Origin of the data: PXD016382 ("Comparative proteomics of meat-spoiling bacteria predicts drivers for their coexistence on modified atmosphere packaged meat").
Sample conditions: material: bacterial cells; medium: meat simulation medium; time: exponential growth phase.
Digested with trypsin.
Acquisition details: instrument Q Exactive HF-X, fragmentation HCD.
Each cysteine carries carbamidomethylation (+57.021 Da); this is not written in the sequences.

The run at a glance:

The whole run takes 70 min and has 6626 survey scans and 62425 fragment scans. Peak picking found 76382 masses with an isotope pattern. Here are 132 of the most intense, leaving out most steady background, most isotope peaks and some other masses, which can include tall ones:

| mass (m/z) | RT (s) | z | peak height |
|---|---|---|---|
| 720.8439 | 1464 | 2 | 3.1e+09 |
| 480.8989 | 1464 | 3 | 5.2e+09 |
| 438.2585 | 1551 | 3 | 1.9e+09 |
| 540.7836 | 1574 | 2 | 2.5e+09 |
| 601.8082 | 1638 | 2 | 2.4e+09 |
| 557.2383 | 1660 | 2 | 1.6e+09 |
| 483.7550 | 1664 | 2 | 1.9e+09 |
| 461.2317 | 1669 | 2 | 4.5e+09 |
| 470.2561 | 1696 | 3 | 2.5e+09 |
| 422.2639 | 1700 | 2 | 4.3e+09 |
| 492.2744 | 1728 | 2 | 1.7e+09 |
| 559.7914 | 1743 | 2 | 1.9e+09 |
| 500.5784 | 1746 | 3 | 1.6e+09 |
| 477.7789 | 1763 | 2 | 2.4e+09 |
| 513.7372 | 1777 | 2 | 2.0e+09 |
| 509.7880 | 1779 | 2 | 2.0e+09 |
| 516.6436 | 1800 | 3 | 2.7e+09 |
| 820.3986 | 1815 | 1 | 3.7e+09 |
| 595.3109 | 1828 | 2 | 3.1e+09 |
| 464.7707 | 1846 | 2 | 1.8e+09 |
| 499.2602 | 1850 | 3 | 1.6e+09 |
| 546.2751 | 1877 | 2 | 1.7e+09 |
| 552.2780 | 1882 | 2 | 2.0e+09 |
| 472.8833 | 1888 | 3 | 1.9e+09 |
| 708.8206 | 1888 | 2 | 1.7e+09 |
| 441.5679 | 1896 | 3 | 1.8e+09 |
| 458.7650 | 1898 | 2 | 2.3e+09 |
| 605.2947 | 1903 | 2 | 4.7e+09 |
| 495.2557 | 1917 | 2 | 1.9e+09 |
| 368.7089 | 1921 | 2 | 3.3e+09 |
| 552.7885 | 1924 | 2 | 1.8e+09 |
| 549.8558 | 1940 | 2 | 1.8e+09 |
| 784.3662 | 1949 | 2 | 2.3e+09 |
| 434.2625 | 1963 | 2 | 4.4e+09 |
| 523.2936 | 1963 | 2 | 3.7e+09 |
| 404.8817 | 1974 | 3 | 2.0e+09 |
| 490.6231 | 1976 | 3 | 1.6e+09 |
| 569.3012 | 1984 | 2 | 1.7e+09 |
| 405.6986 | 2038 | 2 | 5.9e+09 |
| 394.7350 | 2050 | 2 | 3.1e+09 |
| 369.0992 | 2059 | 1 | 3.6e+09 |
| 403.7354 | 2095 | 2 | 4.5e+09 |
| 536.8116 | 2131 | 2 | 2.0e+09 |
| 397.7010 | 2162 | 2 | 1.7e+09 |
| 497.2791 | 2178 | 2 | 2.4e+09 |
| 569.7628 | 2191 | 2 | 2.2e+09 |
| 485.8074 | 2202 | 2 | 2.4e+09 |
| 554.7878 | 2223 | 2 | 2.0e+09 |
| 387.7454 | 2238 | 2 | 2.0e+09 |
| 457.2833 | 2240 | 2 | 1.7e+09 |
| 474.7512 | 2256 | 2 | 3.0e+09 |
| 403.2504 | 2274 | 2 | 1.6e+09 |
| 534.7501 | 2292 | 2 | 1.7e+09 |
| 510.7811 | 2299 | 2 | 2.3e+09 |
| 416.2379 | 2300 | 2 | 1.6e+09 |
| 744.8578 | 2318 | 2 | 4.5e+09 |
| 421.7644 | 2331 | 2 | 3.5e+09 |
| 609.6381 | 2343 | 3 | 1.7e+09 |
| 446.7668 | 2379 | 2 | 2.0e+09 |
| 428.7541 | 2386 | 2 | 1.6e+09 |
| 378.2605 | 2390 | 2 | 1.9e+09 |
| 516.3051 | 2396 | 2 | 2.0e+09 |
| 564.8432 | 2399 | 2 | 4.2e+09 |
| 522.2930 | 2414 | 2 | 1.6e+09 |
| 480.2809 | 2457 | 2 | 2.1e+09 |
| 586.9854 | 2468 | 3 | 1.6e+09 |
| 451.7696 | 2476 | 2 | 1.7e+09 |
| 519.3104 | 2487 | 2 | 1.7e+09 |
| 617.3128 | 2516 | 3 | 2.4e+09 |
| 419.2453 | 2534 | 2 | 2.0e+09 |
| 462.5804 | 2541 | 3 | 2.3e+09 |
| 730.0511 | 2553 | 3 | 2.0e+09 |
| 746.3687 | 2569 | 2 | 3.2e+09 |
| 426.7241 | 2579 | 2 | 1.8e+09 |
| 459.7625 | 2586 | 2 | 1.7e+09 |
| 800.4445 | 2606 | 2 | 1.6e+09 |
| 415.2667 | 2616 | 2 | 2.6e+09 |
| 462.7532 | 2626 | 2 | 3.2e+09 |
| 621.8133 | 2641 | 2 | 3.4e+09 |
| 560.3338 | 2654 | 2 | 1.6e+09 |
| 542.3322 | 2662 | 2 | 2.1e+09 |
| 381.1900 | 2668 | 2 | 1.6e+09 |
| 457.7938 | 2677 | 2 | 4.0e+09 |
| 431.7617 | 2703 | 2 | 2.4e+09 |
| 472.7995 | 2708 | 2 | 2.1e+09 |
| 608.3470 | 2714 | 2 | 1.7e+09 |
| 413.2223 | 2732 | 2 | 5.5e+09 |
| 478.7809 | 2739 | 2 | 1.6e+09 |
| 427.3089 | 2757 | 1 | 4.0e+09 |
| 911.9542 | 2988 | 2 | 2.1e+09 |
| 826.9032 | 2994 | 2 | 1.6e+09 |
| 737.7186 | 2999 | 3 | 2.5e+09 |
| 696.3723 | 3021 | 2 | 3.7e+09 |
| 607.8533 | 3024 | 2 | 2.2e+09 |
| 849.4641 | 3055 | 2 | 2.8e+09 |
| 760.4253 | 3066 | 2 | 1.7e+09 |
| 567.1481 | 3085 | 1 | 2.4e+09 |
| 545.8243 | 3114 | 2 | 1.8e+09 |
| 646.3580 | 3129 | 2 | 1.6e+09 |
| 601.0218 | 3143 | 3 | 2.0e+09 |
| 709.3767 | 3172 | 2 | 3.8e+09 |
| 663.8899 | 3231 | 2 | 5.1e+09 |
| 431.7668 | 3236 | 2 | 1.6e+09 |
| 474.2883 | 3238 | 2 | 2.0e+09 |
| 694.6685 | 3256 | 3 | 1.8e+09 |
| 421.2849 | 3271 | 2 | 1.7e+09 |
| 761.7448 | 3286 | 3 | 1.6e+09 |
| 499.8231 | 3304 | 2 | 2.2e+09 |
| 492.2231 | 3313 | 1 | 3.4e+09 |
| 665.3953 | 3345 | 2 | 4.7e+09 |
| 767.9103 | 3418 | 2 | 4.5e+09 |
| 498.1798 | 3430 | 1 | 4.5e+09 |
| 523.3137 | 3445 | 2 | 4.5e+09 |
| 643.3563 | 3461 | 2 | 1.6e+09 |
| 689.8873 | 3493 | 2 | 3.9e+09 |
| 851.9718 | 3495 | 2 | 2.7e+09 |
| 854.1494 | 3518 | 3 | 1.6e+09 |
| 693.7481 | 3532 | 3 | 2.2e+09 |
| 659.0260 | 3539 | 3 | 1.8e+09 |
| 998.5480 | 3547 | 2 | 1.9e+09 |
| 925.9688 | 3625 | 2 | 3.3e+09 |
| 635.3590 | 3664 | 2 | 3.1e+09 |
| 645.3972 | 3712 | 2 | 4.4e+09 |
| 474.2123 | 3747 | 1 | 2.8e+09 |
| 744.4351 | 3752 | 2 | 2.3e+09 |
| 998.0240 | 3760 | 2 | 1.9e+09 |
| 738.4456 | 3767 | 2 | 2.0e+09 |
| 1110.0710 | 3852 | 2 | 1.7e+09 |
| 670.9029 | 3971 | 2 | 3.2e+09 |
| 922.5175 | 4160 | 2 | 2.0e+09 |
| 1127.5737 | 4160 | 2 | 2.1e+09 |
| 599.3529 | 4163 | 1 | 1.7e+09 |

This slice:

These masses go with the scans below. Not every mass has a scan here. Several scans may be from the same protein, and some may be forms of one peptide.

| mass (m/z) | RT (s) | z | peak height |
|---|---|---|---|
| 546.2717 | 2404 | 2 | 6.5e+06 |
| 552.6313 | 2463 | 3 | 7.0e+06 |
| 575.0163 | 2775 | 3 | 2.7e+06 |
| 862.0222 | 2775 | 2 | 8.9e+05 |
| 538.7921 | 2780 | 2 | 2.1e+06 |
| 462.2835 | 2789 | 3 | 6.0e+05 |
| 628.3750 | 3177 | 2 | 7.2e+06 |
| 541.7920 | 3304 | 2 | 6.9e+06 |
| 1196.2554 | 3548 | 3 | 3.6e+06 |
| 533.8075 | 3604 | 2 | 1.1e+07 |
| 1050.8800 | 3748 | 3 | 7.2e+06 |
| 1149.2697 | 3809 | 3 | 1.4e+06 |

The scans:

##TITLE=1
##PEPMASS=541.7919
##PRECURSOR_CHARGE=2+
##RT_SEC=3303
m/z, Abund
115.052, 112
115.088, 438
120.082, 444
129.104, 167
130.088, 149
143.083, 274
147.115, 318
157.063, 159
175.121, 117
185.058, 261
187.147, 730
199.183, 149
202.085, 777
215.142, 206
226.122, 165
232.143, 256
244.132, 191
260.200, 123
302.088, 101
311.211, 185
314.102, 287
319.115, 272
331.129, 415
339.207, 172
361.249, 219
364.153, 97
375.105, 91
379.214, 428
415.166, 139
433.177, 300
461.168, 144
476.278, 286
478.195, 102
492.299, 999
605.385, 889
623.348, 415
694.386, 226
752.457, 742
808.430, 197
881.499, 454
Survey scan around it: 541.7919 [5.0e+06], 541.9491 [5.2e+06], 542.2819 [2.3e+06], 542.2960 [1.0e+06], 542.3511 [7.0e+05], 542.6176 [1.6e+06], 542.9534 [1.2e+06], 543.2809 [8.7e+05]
Leading candidate: SNEFILFGR - 0.99
Protein: Alpha/beta hydrolase (RAK27_04710, A0AAW9JTM3)
Annotation: 492.299 -> y4; 605.385 -> y5; 202.085 -> b2; 752.457 -> y6; 881.499 -> y7; 120.082 -> imm(F); 379.214 -> y3; 331.129 -> b3; 314.102 -> b3-NH3; 185.058 -> b2-NH3; 232.143 -> y2; 461.168 -> b4-NH3; 175.121 -> y1; 478.195 -> b4

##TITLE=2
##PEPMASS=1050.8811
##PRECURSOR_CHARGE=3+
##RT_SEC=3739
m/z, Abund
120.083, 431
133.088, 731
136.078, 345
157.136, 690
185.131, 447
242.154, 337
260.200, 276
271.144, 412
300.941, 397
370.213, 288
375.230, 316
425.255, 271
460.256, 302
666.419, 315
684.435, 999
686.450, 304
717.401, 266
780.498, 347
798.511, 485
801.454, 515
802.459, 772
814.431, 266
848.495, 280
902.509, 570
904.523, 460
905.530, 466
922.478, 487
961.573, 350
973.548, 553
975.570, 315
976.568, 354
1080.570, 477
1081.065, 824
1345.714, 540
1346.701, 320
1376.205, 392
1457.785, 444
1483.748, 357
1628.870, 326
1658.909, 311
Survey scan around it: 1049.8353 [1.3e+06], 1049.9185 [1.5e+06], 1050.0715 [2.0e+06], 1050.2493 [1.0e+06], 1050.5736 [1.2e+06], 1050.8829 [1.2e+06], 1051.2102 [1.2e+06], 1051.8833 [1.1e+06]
Leading candidate: none found

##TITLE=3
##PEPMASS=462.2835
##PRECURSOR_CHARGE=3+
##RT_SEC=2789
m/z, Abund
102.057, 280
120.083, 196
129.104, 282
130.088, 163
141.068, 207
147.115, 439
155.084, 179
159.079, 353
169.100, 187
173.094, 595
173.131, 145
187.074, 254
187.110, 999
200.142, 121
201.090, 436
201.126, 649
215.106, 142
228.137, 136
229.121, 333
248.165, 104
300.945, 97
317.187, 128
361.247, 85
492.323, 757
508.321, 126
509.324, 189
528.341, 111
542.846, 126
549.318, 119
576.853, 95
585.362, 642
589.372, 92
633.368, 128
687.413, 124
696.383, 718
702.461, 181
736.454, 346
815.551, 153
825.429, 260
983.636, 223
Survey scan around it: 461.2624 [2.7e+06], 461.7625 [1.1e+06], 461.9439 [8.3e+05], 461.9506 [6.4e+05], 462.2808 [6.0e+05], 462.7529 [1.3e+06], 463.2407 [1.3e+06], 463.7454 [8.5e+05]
Leading candidate: AEVTPAILNSLKK as its M+1 isotope - 0.99
Protein: Polysaccharide deacetylase family protein (RAK27_09455, A0AAW9K3U6)
Annotation: 492.323 -> y9²⁺; 173.094 -> a2; 147.115 -> y1; 201.090 -> b2; 129.104 -> y1-H2O; 102.057 -> imm(E); 983.636 -> y9; 702.461 -> y6; 130.088 -> y1-NH3; 815.551 -> y7; 542.846 -> y10²⁺; 589.372 -> y5

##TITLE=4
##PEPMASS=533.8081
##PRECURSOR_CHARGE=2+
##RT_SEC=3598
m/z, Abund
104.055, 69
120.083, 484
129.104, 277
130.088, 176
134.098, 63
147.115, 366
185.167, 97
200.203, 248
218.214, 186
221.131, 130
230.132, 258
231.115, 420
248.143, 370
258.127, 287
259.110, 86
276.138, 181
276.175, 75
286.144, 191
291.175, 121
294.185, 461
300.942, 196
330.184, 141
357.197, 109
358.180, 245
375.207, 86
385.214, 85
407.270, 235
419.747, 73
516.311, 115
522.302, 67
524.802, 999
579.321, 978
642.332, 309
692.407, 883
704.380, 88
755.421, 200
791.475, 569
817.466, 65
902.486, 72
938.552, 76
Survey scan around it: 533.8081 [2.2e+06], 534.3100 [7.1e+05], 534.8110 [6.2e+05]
Leading candidate: QFVLGDIFK - 0.99
Protein: Polysaccharide deacetylase family protein (RAK27_09455, A0AAW9K3U6)
Annotation: 524.802 -> p-H2O²⁺; 579.321 -> y5; 692.407 -> y6; 791.475 -> y7; 120.083 -> imm(F); 294.185 -> y2; 248.143 -> a2; 147.115 -> y1; 642.332 -> b6-H2O; 258.127 -> b2-H2O; 129.104 -> y1-H2O; 358.180 -> b3-NH3; 407.270 -> y3; 755.421 -> b7-H2O; 286.144 -> LGD internal; 276.138 -> b2; 130.088 -> y1-NH3; 357.197 -> b3-H2O; 259.110 -> b2-NH3; 375.207 -> b3; 385.214 -> VLGD internal; 938.552 -> y8; 276.175 -> y2-H2O; 902.486 -> b8-H2O; 522.302 -> y4

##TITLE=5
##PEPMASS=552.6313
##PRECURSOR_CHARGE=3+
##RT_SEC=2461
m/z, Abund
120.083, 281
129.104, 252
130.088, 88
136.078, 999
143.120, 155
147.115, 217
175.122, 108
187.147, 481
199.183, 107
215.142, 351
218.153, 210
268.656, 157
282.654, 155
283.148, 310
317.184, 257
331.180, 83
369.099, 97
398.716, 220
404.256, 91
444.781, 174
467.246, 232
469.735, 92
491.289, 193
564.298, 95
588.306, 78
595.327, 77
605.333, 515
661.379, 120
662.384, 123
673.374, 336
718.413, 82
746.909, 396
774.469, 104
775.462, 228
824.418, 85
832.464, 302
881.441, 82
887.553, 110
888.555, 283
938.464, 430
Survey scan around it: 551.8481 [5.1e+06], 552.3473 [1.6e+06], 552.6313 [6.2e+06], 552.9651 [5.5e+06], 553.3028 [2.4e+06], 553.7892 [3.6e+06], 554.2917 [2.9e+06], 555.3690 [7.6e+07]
Leading candidate: YFRPPYGGINSSVAK - 0.99
Protein: Polysaccharide deacetylase family protein (RAK27_09455, A0AAW9K3U6)
Annotation: 136.078 -> imm(Y); 605.333 -> y6; 938.464 -> b8; 746.909 -> y14²⁺; 673.374 -> y13²⁺; 283.148 -> a2; 832.464 -> y9; 120.083 -> imm(F); 129.104 -> y1-H2O; 467.246 -> b3; 147.115 -> y1; 218.153 -> y2; 491.289 -> y5; 282.654 -> b4²⁺; 564.298 -> b4; 469.735 -> b8²⁺; 404.256 -> y4; 130.088 -> y1-NH3; 824.418 -> b6; 331.180 -> b5²⁺; 718.413 -> y7; 881.441 -> b7; 588.306 -> y6-NH3; 595.327 -> y12²⁺

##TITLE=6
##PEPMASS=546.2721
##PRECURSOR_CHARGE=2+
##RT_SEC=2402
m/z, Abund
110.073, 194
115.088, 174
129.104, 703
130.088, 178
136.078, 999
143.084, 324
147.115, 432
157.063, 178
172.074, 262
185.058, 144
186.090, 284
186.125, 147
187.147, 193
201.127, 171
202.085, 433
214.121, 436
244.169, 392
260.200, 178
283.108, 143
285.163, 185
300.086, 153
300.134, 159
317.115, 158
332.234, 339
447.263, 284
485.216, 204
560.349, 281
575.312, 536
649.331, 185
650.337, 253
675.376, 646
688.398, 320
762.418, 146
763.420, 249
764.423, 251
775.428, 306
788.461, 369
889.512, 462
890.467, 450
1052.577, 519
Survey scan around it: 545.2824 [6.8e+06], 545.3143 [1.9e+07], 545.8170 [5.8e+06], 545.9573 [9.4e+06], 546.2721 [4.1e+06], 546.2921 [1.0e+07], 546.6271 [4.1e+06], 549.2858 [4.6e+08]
Leading candidate: SNDSLADELK - 0.99
Protein: Polysaccharide deacetylase family protein (RAK27_09455, A0AAW9K3U6)
Annotation: 129.104 -> y1-H2O; 575.312 -> y5; 890.467 -> y8; 202.085 -> b2; 147.115 -> y1; 688.398 -> y6; 775.428 -> y7; 130.088 -> y1-NH3; 260.200 -> y2; 317.115 -> b3; 300.086 -> b3-NH3; 185.058 -> b2-NH3
Probably mixed in: NGQNAVYTIDIDGKK/3 at m/z 545.96, with 172.074 -> b2; 300.134 -> b3; 332.234 -> y3; 447.263 -> y4; 485.216 -> b5; 560.349 -> y5; 675.376 -> y6; 788.461 -> y7; 889.512 -> y8; 1052.577 -> y9

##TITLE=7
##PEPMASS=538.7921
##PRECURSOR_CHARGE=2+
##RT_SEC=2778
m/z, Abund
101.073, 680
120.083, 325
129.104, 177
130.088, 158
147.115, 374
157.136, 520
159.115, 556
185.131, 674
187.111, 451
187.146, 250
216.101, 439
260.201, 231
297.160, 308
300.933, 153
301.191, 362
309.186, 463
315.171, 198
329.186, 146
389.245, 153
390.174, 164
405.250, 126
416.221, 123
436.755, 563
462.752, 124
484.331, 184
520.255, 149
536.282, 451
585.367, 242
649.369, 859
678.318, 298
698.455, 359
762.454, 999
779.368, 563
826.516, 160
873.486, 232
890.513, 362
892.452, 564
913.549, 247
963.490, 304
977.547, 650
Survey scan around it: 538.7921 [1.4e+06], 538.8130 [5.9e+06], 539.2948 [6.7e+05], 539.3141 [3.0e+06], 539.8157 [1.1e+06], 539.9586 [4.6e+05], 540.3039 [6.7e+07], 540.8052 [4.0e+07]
Leading candidate: IALTFDDGPK - 0.99
Protein: Polysaccharide deacetylase family protein (RAK27_09455, A0AAW9K3U6)
Annotation: 185.131 -> b2; 892.452 -> y8; 779.368 -> y7; 157.136 -> a2; 147.115 -> y1; 301.191 -> y3; 120.083 -> imm(F); 963.490 -> y9; 678.318 -> y6; 129.104 -> y1-H2O; 130.088 -> y1-NH3; 416.221 -> y4
Probably mixed in: VSQLLM(+15.99)ELK/2 at m/z 538.81, with 187.111 -> b2; 260.201 -> y2; 315.171 -> b3; 389.245 -> y3; 536.282 -> y4; 649.369 -> y5; 762.454 -> y6; 890.513 -> y7; 977.547 -> y8

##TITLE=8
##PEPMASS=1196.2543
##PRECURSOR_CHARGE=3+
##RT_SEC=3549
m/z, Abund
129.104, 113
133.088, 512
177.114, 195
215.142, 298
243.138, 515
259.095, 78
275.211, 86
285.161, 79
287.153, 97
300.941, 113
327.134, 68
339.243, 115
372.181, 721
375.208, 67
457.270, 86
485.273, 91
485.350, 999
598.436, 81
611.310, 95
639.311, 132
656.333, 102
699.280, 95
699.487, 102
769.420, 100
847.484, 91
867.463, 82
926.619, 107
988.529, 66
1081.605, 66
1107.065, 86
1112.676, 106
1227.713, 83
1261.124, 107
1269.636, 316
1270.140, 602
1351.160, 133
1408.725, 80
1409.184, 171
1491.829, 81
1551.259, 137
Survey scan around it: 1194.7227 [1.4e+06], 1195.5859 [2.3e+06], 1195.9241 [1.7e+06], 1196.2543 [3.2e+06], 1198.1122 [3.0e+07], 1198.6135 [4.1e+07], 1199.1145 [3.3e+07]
Leading candidate: IEEIGNLDYPNDWADSN(+0.98)FTYDADNLTIPLKK as its M+1 isotope - 0.55; else IEEIGNLDYPN(+0.98)DWADSNFTYDADNLTIPLKK as its M+1 isotope - 0.20; else IEEIGNLDYPNDWADSNFTYDADNLTIPLKK as its M+2 isotope - 0.15
The extra dalton could be deamidation or an isotope peak.
Protein: Polysaccharide deacetylase family protein (RAK27_09455, A0AAW9K3U6)
Annotation for the leading candidate: 485.350 -> y4; 372.181 -> b3; 243.138 -> b2; 215.142 -> a2; 1409.184 -> y24²⁺; 1551.259 -> y27²⁺; 639.311 -> b6-NH3; 339.243 -> PLK internal; 129.104 -> y1-H2O; 926.619 -> y8; 1261.124 -> y22-H2O²⁺; 1112.676 -> y10; 699.487 -> y6; 656.333 -> b6; 769.420 -> b7; 699.280 -> PNDWAD internal; 485.273 -> b4; 275.211 -> y2; 1107.065 -> y19²⁺; 457.270 -> a4; 1227.713 -> y11; 598.436 -> y5; 1491.829 -> y13; 285.161 -> IGN internal; 259.095 -> EE internal; 327.134 -> PND internal

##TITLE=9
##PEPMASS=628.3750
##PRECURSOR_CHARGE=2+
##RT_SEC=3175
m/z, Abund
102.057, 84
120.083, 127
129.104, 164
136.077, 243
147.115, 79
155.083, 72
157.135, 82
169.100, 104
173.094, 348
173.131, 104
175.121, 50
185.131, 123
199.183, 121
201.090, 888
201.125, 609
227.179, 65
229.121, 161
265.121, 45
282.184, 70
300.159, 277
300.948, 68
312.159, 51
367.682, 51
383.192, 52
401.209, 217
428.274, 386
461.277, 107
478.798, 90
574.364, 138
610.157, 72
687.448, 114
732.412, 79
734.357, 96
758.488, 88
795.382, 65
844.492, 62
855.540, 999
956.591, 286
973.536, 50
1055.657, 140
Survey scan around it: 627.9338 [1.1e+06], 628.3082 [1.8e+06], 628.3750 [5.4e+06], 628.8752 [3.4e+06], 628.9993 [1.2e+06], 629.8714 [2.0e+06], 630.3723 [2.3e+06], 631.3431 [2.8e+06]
Leading candidate: AEVTPAILNSLK - 0.99
Protein: Polysaccharide deacetylase family protein (RAK27_09455, A0AAW9K3U6)
Annotation: 855.540 -> y8; 201.090 -> b2; 201.125 -> VT internal; 428.274 -> y8²⁺; 173.094 -> a2; 956.591 -> y9; 300.159 -> b3; 401.209 -> b4; 129.104 -> y1-H2O; 229.121 -> EV internal; 1055.657 -> y10; 574.364 -> y5; 185.131 -> AI internal; 199.183 -> IL-CO internal; 687.448 -> y6; 461.277 -> y4; 173.131 -> VT-CO internal; 169.100 -> PA internal; 478.798 -> y9²⁺; 758.488 -> y7; 102.057 -> imm(E); 157.135 -> AI-CO internal; 147.115 -> y1; 282.184 -> PAI internal; 227.179 -> IL internal

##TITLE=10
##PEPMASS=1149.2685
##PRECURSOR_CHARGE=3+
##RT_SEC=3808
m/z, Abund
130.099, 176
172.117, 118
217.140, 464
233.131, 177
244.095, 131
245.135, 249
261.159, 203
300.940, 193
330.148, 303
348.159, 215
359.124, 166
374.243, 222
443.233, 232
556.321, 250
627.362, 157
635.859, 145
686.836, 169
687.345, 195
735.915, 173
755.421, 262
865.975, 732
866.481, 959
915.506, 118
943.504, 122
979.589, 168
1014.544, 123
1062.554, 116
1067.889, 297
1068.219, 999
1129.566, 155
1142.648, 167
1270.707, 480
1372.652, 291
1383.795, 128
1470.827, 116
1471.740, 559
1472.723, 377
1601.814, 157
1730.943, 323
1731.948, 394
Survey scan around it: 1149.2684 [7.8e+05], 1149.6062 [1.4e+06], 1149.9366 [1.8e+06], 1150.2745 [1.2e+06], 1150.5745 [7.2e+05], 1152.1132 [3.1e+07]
Leading candidate: MLPPTFIAQSTADQDVPYSIGAYLNQHILNK - 0.90
Protein: Alpha/beta hydrolase (RAK27_04710, A0AAW9JTM3)
Annotation: 1068.219 -> y29³⁺ isotope; 866.481 -> y15²⁺ isotope; 865.975 -> y15²⁺; 1270.707 -> y11; 217.140 -> a2; 1731.948 -> y15 isotope; 1730.943 -> y15; 330.148 -> PYS-H2O internal; 1067.889 -> y29³⁺; 556.321 -> PPTFI internal; 245.135 -> b2; 443.233 -> PPTF internal; 374.243 -> y3; 348.159 -> PYS internal; 261.159 -> y2; 735.915 -> y13²⁺; 979.589 -> y8; 1142.648 -> y9; 359.124 -> DQD internal; 627.362 -> PPTFIA internal; 635.859 -> y11²⁺; 244.095 -> DQ internal; 1383.795 -> y12; 915.506 -> y16²⁺; 1470.827 -> y13

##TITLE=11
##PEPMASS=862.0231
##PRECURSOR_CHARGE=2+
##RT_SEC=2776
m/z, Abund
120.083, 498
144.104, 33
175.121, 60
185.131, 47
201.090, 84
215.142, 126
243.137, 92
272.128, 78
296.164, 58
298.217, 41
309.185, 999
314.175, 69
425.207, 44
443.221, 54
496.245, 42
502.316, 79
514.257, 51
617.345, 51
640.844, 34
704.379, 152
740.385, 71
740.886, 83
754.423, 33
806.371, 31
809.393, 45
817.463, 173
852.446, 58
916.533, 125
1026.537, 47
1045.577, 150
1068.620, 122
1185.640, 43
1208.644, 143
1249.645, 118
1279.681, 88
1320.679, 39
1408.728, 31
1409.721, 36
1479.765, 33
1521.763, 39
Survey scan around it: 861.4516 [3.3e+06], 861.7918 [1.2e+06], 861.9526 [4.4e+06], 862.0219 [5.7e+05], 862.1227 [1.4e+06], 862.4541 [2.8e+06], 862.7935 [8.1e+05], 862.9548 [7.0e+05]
Leading candidate: ALIQTKPLVSGPLETR - 0.90
Protein: Alpha/beta hydrolase (RAK27_04710, A0AAW9JTM3)
Annotation: 1068.620 -> y10; 175.121 -> y1; 185.131 -> b2; 298.217 -> b3

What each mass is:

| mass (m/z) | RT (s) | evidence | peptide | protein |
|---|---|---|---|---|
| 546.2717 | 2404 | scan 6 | SNDSLADELK | Polysaccharide deacetylase family protein (A0AAW9K3U6) |
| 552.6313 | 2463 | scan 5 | YFRPPYGGINSSVAK | Polysaccharide deacetylase family protein (A0AAW9K3U6) |
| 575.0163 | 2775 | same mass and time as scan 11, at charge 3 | ALIQTKPLVSGPLETR | Alpha/beta hydrolase (A0AAW9JTM3) |
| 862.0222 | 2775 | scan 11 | ALIQTKPLVSGPLETR | Alpha/beta hydrolase (A0AAW9JTM3) |
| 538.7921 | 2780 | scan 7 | IALTFDDGPK | Polysaccharide deacetylase family protein (A0AAW9K3U6) |
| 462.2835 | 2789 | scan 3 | AEVTPAILNSLKK as its M+1 isotope | Polysaccharide deacetylase family protein (A0AAW9K3U6) |
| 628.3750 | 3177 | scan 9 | AEVTPAILNSLK | Polysaccharide deacetylase family protein (A0AAW9K3U6) |
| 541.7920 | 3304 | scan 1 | SNEFILFGR | Alpha/beta hydrolase (A0AAW9JTM3) |
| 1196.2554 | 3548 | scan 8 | IEEIGNLDYPNDWADSN(+0.98)FTYDADNLTIPLKK as its M+1 isotope (uncertain) | Polysaccharide deacetylase family protein (A0AAW9K3U6) |
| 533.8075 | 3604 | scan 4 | QFVLGDIFK | Polysaccharide deacetylase family protein (A0AAW9K3U6) |
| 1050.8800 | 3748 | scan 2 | unknown | - |
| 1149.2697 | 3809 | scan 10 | MLPPTFIAQSTADQDVPYSIGAYLNQHILNK | Alpha/beta hydrolase (A0AAW9JTM3) |

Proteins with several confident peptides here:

- Scans 1, 10 and 11: 3 peptides of Alpha/beta hydrolase (RAK27_04710, A0AAW9JTM3). These scans cover residues 103-111, 167-182 and 218-248 of its 283 residues.
- Scans 3, 4, 5, 6, 7, 8 and 9: 7 peptides of Polysaccharide deacetylase family protein (RAK27_09455, A0AAW9K3U6). These scans cover residues 161-179, 197-227, 271-293 and 363-377 of its 468 residues.